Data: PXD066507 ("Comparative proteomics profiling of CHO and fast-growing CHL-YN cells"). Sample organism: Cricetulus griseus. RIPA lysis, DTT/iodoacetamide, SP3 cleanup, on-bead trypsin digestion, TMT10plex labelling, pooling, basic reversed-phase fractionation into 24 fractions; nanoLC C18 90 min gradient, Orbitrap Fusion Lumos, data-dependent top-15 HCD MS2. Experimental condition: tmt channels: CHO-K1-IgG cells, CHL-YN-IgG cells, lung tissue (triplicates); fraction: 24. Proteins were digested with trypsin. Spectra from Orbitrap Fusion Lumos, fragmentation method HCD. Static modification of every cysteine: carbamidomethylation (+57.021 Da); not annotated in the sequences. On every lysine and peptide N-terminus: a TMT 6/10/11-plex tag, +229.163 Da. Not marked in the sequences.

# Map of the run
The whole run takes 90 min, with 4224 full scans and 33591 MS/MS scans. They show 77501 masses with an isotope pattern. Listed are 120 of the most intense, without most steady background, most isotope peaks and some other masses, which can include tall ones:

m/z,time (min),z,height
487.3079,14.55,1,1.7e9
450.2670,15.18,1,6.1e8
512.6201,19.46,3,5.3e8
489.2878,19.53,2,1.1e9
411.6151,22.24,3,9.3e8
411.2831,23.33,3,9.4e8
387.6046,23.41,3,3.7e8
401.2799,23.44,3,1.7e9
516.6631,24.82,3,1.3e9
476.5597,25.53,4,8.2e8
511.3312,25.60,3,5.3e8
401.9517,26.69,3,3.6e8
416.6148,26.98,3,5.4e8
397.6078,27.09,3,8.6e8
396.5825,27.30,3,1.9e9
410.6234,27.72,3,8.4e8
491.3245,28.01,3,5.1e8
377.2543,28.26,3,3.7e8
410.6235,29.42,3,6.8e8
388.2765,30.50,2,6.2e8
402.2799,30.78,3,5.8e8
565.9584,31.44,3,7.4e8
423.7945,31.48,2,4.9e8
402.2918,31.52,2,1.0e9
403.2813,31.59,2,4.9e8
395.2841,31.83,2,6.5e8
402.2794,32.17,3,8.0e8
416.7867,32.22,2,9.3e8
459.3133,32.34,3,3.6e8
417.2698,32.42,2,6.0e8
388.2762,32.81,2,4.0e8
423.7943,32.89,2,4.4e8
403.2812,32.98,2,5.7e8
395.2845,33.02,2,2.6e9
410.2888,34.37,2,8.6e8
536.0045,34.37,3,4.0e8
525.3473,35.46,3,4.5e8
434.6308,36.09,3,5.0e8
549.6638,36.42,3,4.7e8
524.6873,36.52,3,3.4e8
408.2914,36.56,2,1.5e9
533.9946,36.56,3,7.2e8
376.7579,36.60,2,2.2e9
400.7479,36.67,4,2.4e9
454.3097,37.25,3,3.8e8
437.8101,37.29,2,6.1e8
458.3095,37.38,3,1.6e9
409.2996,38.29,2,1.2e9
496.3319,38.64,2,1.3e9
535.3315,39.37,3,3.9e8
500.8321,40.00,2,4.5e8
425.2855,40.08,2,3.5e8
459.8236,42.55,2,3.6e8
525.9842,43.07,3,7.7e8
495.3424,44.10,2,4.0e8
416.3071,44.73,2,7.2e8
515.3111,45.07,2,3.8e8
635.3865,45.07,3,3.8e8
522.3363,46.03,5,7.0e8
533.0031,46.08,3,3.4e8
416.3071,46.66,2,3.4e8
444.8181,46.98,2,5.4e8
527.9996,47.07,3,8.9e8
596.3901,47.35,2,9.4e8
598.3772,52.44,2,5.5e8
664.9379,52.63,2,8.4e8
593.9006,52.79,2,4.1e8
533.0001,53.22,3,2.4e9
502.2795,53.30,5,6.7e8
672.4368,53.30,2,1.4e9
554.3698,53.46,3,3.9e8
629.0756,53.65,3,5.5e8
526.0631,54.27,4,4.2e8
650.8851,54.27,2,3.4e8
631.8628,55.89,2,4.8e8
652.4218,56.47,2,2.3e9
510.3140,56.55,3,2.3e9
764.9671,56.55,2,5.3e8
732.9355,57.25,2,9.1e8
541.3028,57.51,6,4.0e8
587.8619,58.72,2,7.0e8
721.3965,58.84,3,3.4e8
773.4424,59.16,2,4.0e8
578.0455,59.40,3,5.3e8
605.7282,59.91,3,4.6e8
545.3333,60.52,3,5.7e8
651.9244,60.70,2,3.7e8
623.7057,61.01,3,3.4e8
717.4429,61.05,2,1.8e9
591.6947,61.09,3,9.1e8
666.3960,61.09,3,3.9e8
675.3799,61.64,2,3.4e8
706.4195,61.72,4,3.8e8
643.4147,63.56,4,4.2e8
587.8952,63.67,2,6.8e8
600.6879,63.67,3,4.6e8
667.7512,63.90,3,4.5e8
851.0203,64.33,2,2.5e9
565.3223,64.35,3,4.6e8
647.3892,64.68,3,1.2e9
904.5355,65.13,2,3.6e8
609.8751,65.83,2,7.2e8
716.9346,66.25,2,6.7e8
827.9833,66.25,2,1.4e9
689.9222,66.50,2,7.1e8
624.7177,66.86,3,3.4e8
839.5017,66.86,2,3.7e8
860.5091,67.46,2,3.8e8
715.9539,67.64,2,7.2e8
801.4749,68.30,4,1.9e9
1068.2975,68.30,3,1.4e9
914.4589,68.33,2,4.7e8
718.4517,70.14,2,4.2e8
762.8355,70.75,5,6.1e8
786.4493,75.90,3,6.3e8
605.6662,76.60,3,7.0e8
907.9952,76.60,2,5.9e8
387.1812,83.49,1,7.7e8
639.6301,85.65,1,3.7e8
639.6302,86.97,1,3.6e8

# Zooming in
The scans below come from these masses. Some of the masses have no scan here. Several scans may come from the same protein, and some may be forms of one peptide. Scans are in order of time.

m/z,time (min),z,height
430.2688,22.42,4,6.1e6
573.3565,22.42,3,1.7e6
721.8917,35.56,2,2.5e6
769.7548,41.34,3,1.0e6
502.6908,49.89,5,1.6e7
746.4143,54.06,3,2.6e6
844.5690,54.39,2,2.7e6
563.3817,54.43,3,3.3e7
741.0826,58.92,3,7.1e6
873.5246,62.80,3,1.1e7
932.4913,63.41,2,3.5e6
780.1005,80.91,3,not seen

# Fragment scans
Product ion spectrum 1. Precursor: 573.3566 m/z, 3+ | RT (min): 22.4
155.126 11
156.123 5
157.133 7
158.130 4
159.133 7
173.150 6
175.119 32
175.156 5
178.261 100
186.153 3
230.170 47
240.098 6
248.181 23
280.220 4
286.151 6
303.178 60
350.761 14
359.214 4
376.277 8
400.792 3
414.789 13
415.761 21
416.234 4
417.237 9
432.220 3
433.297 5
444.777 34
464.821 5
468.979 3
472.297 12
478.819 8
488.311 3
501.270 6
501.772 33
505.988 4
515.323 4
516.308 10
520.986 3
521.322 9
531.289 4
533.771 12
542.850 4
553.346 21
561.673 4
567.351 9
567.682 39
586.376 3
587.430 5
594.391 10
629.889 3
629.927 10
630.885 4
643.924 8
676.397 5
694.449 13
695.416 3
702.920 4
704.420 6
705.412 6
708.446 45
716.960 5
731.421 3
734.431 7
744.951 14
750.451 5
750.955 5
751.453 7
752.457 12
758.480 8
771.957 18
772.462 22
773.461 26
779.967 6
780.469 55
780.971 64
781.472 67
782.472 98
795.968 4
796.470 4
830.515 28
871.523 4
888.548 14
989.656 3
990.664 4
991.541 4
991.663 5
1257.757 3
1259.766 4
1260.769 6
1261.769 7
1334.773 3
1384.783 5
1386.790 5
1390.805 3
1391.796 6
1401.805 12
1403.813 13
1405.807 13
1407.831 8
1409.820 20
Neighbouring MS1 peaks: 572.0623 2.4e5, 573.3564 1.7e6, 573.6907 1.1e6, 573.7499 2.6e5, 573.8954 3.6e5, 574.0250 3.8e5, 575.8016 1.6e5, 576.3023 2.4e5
First choice: KQDKVEQR - confident
Source protein: T-complex protein 1 subunit eta (Cct7, A0A8C2LPX1)
Assigned peaks:
  175.119 y(1)
  303.178 y(2)
  432.220 y(3)
  531.289 y(4)
  888.548 y(5)
  444.777 y(5)^2+
  587.430 b(1)
  830.515 b(3)
  415.761 b(3)^2+
  594.391 b(4)^2+
  643.924 b(5)^2+
  708.446 b(6)^2+
  286.151 y(2)-17
  871.523 y(5)-17
  567.351 precursor-18^3+
  567.682 precursor-17^3+
  586.376 int(KVE)
  230.170 tag ion

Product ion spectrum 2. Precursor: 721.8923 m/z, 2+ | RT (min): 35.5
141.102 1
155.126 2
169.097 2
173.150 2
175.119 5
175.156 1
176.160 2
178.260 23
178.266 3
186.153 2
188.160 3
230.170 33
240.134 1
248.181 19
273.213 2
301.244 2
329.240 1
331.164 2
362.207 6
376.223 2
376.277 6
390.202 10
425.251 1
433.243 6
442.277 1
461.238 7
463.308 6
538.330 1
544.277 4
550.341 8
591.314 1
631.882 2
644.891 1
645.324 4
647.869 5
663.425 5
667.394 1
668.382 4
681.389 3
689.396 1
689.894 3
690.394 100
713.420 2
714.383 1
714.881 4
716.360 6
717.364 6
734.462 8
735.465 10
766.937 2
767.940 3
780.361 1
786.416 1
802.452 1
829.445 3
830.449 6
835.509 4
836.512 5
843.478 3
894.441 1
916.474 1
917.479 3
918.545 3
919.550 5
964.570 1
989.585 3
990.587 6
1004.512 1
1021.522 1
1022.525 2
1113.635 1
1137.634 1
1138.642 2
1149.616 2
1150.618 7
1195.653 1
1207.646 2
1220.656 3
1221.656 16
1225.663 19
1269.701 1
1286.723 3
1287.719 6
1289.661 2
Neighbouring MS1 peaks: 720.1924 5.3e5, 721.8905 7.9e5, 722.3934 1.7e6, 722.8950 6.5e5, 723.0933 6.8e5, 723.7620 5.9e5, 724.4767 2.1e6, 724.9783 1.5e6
First choice: CAM[+15.9949]TALSSK - fairly confident
Source protein: T-complex protein 1 subunit eta (Cct7, A0A8C2LPX1)
Assigned peaks:
  376.277 y(1)
  463.308 y(2)
  550.341 y(3)
  663.425 y(4)
  734.462 y(5)
  835.509 y(6)
  390.202 b(1)
  461.238 b(2)
  780.361 b(5)
  918.545 y(7)-64
  989.585 y(8)-64
  544.277 b(3)-64
  645.324 b(4)-64
  716.360 b(5)-64
  829.445 b(6)-64
  916.474 b(7)-64
  362.207 a(1)
  433.243 a(2)
  689.894 precursor-64^2+
  230.170 tag ion

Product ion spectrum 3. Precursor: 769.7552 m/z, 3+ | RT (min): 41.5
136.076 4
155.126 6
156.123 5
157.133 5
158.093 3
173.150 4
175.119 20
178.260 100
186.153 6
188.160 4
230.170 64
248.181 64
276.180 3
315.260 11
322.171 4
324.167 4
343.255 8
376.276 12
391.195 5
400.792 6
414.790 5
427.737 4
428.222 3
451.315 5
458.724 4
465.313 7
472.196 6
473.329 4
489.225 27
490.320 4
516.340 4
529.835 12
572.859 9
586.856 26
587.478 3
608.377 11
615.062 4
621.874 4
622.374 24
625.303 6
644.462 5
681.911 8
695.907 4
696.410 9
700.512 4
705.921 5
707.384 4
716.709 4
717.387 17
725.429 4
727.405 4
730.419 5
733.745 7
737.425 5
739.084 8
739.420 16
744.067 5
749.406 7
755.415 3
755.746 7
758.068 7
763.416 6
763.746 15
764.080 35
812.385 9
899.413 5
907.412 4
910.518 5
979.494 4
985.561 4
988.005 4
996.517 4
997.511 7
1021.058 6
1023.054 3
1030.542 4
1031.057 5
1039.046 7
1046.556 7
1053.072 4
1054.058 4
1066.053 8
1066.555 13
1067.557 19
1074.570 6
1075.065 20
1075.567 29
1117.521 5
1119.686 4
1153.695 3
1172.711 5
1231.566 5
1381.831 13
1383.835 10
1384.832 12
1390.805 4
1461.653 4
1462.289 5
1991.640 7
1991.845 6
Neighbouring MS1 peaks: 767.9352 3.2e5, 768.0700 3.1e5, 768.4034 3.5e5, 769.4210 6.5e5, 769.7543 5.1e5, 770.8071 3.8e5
First choice: LKQTENAFSPSRPGCR as its M+1 isotope - confident
Source protein: Non-muscle caldesmon (I79_016939, G3I0Q0)
Assigned peaks:
  175.119 y(1)
  489.225 y(4)
  458.724 y(8)^2+
  343.255 b(1)
  700.512 b(2)
  414.790 b(3)^2+
  465.313 b(4)^2+
  529.835 b(5)^2+
  1172.711 b(6)
  586.856 b(6)^2+
  622.374 b(7)^2+
  1390.805 b(8)
  695.907 b(8)^2+
  739.420 b(9)^2+
  158.093 y(1)-17
  472.196 y(4)-17
  812.385 y(7)-17
  899.413 y(8)-17
  1117.521 y(10)-17
  1231.566 y(11)-17
  1461.653 y(13)-17
  730.419 b(9)-18^2+
  315.260 a(1)
  763.416 precursor-18^3+
  763.746 precursor-17^3+
  428.222 int(SPSR)
  230.170 tag ion
  696.410 b(8)^2+ iso1
  764.080 precursor-17^3+ iso1

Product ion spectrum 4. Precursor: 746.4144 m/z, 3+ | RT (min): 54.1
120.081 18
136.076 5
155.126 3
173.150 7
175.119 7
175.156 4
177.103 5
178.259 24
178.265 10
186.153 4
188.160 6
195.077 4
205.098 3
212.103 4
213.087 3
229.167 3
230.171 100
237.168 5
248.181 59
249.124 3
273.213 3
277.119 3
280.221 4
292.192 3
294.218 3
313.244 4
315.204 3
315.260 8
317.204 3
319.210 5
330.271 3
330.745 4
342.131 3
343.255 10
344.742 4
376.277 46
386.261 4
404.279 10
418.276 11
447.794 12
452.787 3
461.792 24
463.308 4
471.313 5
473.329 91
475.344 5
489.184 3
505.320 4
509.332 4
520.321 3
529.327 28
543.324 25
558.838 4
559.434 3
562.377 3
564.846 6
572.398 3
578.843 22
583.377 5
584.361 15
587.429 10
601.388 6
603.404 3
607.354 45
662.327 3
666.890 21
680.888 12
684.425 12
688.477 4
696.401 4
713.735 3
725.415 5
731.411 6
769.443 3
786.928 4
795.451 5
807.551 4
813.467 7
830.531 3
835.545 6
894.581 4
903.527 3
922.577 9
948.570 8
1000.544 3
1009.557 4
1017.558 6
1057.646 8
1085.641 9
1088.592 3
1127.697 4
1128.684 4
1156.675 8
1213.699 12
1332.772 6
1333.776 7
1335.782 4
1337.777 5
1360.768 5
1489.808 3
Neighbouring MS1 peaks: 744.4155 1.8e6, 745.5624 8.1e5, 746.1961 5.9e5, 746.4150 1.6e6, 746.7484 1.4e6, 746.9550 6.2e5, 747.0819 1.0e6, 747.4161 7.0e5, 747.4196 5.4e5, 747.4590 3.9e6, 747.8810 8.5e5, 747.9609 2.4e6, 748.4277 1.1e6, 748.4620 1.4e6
First choice: KTFSYAGFEM[+15.9949]QPK - confident
Source protein: T-complex protein 1 subunit eta (Cct7, A0A8C2LPX1)
Assigned peaks:
  376.277 y(1)
  473.329 y(2)
  237.168 y(2)^2+
  601.388 y(3)
  587.429 b(1)
  294.218 b(1)^2+
  688.477 b(2)
  344.742 b(2)^2+
  835.545 b(3)
  418.276 b(3)^2+
  922.577 b(4)
  461.792 b(4)^2+
  1085.641 b(5)
  543.324 b(5)^2+
  1156.675 b(6)
  578.843 b(6)^2+
  1213.699 b(7)
  607.354 b(7)^2+
  1360.768 b(8)
  680.888 b(8)^2+
  1489.808 b(9)
  583.377 y(3)-18
  584.361 y(3)-17
  684.425 y(4)-64
  813.467 y(5)-64
  1017.558 y(7)-64
  1088.592 y(8)-64
  452.787 b(4)-18^2+
  559.434 a(1)
  807.551 a(3)
  894.581 a(4)
  1057.646 a(5)
  1128.684 a(6)
  1332.772 a(8)
  177.103 int(GF-28)
  205.098 int(GF)
  249.124 int(TF)
  277.119 int(FE)
  120.081 imm. F
  136.076 imm. Y
  230.171 tag ion
  1333.776 a(8) iso1

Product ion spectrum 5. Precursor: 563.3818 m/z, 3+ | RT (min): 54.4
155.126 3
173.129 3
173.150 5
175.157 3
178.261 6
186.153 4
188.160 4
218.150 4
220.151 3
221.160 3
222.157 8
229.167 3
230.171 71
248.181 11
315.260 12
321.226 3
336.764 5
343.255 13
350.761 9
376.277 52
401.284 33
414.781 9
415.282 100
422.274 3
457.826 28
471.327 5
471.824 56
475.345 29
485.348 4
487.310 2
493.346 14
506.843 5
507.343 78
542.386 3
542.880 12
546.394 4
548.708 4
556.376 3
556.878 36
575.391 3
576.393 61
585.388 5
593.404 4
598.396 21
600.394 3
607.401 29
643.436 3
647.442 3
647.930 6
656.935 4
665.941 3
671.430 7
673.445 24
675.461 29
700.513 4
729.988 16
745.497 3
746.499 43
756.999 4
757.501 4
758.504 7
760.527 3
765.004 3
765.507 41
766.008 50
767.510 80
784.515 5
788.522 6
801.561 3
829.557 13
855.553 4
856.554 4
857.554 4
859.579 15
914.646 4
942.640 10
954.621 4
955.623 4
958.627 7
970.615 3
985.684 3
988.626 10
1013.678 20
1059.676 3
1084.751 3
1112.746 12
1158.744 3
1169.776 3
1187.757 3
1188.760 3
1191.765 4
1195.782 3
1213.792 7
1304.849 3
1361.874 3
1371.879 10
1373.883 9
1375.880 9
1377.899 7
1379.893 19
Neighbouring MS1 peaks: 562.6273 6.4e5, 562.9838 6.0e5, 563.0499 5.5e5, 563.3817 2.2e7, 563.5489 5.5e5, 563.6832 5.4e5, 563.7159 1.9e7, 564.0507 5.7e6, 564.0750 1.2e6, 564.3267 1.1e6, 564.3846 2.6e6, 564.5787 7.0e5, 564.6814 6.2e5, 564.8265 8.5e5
First choice: IKEIAVTVK - confident
Source protein: T-complex protein 1 subunit eta (Cct7, A0A8C2LPX1)
Assigned peaks:
  376.277 y(1)
  475.345 y(2)
  576.393 y(3)
  675.461 y(4)
  746.499 y(5)
  859.579 y(6)
  988.626 y(7)
  673.445 y(8)^2+
  343.255 b(1)
  700.513 b(2)
  350.761 b(2)^2+
  829.557 b(3)
  415.282 b(3)^2+
  942.640 b(4)
  471.824 b(4)^2+
  1013.678 b(5)
  507.343 b(5)^2+
  1112.746 b(6)
  556.878 b(6)^2+
  1213.792 b(7)
  607.401 b(7)^2+
  656.935 b(8)^2+
  970.615 y(7)-18
  1195.782 b(7)-18
  598.396 b(7)-18^2+
  647.930 b(8)-18^2+
  315.260 a(1)
  801.561 a(3)
  914.646 a(4)
  985.684 a(5)
  1084.751 a(6)
  487.310 int(KE)
  600.394 int(KEI)
  671.430 int(KEIA)
  230.171 tag ion

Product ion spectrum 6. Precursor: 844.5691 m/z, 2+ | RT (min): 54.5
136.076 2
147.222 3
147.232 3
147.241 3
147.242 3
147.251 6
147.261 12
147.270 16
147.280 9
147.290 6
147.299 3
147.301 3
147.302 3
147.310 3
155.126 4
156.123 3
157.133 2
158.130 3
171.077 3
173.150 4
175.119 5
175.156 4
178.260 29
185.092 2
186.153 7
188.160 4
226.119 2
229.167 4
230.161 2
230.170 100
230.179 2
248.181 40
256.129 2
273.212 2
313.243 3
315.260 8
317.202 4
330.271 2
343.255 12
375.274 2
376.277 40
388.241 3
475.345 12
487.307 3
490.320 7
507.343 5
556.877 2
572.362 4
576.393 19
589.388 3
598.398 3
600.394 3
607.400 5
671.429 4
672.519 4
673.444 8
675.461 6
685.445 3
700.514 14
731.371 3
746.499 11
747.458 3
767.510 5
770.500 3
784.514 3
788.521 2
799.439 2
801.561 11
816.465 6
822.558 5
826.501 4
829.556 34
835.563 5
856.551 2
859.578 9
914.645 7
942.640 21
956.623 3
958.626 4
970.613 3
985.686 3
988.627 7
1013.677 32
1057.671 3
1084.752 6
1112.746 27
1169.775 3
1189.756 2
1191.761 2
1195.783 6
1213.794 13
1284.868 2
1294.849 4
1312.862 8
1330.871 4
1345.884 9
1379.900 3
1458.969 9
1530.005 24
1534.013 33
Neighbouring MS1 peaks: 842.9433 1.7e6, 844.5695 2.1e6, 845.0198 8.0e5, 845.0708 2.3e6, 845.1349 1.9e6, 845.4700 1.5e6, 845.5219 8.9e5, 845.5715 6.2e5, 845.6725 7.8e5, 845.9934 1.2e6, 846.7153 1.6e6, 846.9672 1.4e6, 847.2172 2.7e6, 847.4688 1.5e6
Same neutral mass as scan 5, in a different charge state and at about the same time. Recurring here: scan 5's y(1), y(2), y(3), y(4), y(5), y(6), y(7) and y(8)^2+.
First choice: IKEIAVTVK - confident
Source protein: T-complex protein 1 subunit eta (Cct7, A0A8C2LPX1)
Assigned peaks:
  376.277 y(1)
  475.345 y(2)
  576.393 y(3)
  675.461 y(4)
  746.499 y(5)
  859.578 y(6)
  988.627 y(7)
  1345.884 y(8)
  673.444 y(8)^2+
  343.255 b(1)
  700.514 b(2)
  829.556 b(3)
  942.640 b(4)
  1013.677 b(5)
  507.343 b(5)^2+
  1112.746 b(6)
  556.877 b(6)^2+
  1213.794 b(7)
  607.400 b(7)^2+
  1312.862 b(8)
  970.613 y(7)-18
  1195.783 b(7)-18
  598.398 b(7)-18^2+
  1294.849 b(8)-18
  315.260 a(1)
  672.519 a(2)
  801.561 a(3)
  914.645 a(4)
  985.686 a(5)
  1084.752 a(6)
  1284.868 a(8)
  835.563 precursor-18^2+
  487.307 int(KE)
  600.394 int(KEI)
  671.429 int(KEIA)
  230.170 tag ion

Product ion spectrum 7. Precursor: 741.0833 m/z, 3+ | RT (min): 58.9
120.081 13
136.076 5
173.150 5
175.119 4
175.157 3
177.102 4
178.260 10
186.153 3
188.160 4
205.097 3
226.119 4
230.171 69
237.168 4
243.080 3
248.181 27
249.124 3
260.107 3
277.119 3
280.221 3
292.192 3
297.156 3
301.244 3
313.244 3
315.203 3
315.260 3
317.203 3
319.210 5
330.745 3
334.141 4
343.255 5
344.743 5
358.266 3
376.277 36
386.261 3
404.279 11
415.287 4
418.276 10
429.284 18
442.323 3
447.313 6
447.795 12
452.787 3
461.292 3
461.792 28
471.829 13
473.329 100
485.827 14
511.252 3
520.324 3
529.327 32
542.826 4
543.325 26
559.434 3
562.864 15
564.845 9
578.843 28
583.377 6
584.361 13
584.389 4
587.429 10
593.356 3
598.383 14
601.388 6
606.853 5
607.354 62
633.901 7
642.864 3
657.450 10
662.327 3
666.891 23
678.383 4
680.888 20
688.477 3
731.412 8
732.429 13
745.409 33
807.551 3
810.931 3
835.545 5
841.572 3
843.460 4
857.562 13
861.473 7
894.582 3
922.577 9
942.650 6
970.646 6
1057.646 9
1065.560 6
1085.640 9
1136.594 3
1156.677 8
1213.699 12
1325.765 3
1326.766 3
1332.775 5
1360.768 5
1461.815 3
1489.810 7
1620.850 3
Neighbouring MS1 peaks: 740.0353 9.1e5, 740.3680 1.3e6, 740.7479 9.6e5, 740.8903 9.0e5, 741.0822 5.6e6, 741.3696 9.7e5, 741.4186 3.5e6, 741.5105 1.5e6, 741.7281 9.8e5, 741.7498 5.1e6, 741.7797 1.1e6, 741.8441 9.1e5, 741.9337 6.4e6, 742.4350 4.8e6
Relative to scan 4, the neutral mass is about 15.99 Da lighter. Recurring here: scan 4's b(7)^2+, b(8), b(8)^2+, b(9), y(1), y(2), y(2)^2+ and y(3).
First choice: KTFSYAGFEMQPK - confident
Source protein: T-complex protein 1 subunit eta (Cct7, A0A8C2LPX1)
Assigned peaks:
  376.277 y(1)
  473.329 y(2)
  237.168 y(2)^2+
  601.388 y(3)
  732.429 y(4)
  861.473 y(5)
  1065.560 y(7)
  1136.594 y(8)
  587.429 b(1)
  688.477 b(2)
  344.743 b(2)^2+
  835.545 b(3)
  418.276 b(3)^2+
  922.577 b(4)
  461.792 b(4)^2+
  1085.640 b(5)
  543.325 b(5)^2+
  1156.677 b(6)
  578.843 b(6)^2+
  1213.699 b(7)
  607.354 b(7)^2+
  1360.768 b(8)
  680.888 b(8)^2+
  1489.810 b(9)
  745.409 b(9)^2+
  1620.850 b(10)
  810.931 b(10)^2+
  358.266 y(1)-18
  583.377 y(3)-18
  584.361 y(3)-17
  843.460 y(5)-18
  452.787 b(4)-18^2+
  559.434 a(1)
  807.551 a(3)
  894.582 a(4)
  1057.646 a(5)
  1332.775 a(8)
  1461.815 a(9)
  177.102 int(GF-28)
  205.097 int(GF)
  226.119 int(QP)
  249.124 int(TF)
  260.107 int(MQ)
  277.119 int(FE)
  334.141 int(GFE)
  120.081 imm. F
  136.076 imm. Y
  230.171 tag ion

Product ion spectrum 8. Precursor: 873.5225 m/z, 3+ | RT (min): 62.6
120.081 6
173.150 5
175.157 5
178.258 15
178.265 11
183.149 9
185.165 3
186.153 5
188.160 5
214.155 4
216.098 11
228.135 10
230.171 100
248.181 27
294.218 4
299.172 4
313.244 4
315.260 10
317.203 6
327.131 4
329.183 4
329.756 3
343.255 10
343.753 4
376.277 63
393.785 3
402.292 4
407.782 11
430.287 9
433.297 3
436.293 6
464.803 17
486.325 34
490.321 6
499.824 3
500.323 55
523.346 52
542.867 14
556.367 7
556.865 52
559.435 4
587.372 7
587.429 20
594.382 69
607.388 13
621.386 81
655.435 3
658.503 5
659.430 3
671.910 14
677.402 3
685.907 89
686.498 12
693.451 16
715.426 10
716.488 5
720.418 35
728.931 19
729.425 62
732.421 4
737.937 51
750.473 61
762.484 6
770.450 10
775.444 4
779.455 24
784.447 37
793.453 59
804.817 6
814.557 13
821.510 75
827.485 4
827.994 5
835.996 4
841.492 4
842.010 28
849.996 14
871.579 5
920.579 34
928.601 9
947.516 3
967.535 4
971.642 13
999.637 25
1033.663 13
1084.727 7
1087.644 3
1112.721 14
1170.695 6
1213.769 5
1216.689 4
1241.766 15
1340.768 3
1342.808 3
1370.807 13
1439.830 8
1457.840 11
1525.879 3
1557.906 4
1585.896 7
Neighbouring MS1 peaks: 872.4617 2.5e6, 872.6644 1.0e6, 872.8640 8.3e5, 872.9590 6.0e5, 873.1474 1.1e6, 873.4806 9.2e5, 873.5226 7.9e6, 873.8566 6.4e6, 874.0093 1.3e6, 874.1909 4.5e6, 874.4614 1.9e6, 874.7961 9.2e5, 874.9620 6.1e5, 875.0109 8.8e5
First choice: KVQGGALEESQLVAGVAFK - confident
Source protein: T-complex protein 1 subunit eta (Cct7, A0A8C2LPX1)
Assigned peaks:
  376.277 y(1)
  523.346 y(2)
  594.382 y(3)
  693.451 y(4)
  750.473 y(5)
  821.510 y(6)
  920.579 y(7)
  1033.663 y(8)
  587.429 b(1)
  294.218 b(1)^2+
  686.498 b(2)
  343.753 b(2)^2+
  814.557 b(3)
  407.782 b(3)^2+
  871.579 b(4)
  436.293 b(4)^2+
  928.601 b(5)
  464.803 b(5)^2+
  999.637 b(6)
  500.323 b(6)^2+
  1112.721 b(7)
  556.865 b(7)^2+
  1241.766 b(8)
  621.386 b(8)^2+
  1370.807 b(9)
  685.907 b(9)^2+
  1457.840 b(10)
  729.425 b(10)^2+
  1585.896 b(11)
  793.453 b(11)^2+
  849.996 b(12)^2+
  1439.830 b(10)-18
  720.418 b(10)-18^2+
  784.447 b(11)-18^2+
  559.435 a(1)
  658.503 a(2)
  971.642 a(6)
  1084.727 a(7)
  1213.769 a(8)
  1342.808 a(9)
  1557.906 a(11)
  216.098 int(SQ)
  228.135 int(VQ)
  299.172 int(GGAL)
  329.183 int(SQL)
  120.081 imm. F
  230.171 tag ion

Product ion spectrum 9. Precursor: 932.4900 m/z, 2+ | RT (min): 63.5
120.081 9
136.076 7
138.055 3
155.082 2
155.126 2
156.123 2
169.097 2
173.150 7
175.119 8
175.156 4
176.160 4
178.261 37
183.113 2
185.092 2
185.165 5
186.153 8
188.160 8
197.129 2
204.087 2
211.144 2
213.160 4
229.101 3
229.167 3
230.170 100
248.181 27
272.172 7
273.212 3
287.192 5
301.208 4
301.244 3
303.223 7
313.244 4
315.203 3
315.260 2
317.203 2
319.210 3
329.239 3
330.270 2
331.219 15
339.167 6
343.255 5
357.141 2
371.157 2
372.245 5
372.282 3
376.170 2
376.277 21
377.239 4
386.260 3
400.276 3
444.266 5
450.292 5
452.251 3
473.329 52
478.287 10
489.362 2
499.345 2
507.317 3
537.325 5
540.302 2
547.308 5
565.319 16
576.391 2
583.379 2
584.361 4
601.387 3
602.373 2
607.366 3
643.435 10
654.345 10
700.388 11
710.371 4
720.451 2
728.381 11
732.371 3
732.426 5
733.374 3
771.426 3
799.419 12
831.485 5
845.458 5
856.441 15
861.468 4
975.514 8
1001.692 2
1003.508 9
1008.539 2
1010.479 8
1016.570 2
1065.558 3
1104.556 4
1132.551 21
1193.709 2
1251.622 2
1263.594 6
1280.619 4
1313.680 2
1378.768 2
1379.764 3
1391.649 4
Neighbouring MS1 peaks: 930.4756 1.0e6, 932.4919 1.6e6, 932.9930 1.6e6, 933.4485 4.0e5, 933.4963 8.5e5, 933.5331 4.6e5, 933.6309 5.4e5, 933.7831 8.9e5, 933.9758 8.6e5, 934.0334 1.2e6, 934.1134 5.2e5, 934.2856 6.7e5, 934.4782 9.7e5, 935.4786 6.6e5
Compared with scan 7, this peptide measures about 357.26 Da lighter. Shared peaks include that scan's y(1), y(2), y(3), y(4), y(5) and y(7). Shifted by that mass: scan 7's b(2) to 331.219 (b(1) here), b(3) to 478.287 (b(2) here), b(4) to 565.319 (b(3) here), b(5) to 728.381 (b(4) here), b(6) to 799.419 (b(5) here).
First choice: TFSYAGFEMQPK - confident
Source protein: T-complex protein 1 subunit eta (Cct7, A0A8C2LPX1)
Assigned peaks:
  376.277 y(1)
  473.329 y(2)
  601.387 y(3)
  732.426 y(4)
  861.468 y(5)
  1008.539 y(6)
  1065.558 y(7)
  331.219 b(1)
  478.287 b(2)
  565.319 b(3)
  728.381 b(4)
  799.419 b(5)
  856.441 b(6)
  1003.508 b(7)
  1132.551 b(8)
  1263.594 b(9)
  1391.649 b(10)
  583.379 y(3)-18
  584.361 y(3)-17
  547.308 b(3)-18
  710.371 b(4)-18
  303.223 a(1)
  450.292 a(2)
  537.325 a(3)
  700.388 a(4)
  771.426 a(5)
  975.514 a(7)
  1104.556 a(8)
  120.081 imm. F
  136.076 imm. Y
  230.170 tag ion

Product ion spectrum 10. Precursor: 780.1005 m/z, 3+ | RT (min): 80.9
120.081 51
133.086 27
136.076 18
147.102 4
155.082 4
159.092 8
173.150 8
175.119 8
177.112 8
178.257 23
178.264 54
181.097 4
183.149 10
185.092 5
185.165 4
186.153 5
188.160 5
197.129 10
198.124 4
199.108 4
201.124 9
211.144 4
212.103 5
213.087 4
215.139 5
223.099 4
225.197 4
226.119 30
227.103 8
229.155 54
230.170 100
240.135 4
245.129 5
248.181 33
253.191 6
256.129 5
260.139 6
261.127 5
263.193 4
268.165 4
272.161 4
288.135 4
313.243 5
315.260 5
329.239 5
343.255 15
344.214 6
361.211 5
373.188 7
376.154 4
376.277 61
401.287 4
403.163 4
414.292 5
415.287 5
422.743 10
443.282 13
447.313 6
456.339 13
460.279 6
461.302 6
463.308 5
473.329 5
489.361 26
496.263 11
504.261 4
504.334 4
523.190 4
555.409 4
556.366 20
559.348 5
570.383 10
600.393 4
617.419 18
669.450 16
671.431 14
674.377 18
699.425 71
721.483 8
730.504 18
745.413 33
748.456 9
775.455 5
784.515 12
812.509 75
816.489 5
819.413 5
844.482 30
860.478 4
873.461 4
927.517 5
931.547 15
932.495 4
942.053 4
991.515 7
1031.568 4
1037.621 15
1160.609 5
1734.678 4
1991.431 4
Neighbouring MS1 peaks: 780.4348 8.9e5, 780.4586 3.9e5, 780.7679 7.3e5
First choice: MVVDAVM[+15.9949]M[+15.9949]LDELLQLK - confident
Source protein: T-complex protein 1 subunit eta (Cct7, A0A8C2LPX1)
Assigned peaks:
  376.277 y(1)
  489.361 y(2)
  617.419 y(3)
  730.504 y(4)
  361.211 b(1)
  460.279 b(2)
  559.348 b(3)
  674.377 b(4)
  745.413 b(5)
  844.482 b(6)
  991.515 b(7)
  600.393 y(3)-17
  927.517 b(7)-64
  816.489 a(6)
  230.170 tag ion

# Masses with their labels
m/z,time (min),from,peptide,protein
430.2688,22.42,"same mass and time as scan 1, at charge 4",KQDKVEQR,Cct7
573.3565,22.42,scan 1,KQDKVEQR,Cct7
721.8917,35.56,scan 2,CAM[+15.9949]TALSSK,Cct7
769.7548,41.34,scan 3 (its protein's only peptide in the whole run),LKQTENAFSPSRPGCR as its M+1 isotope,Non-muscle caldesmon (G3I0Q0) (rests on one peptide)
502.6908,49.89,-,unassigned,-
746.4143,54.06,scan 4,KTFSYAGFEM[+15.9949]QPK,Cct7
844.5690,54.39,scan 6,IKEIAVTVK,Cct7
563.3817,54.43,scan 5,IKEIAVTVK,Cct7
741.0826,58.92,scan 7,KTFSYAGFEMQPK,Cct7
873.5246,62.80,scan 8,KVQGGALEESQLVAGVAFK,Cct7
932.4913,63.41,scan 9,TFSYAGFEMQPK,Cct7
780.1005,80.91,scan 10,MVVDAVM[+15.9949]M[+15.9949]LDELLQLK,Cct7

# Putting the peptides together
- Scans 1, 2, 4, 5, 6, 7, 8, 9 and 10: 7 peptides of T-complex protein 1 subunit eta (Cct7, A0A8C2LPX1). These scans cover residues 136-152, 158-166, 178-193 and 199-230 of its 543 residues.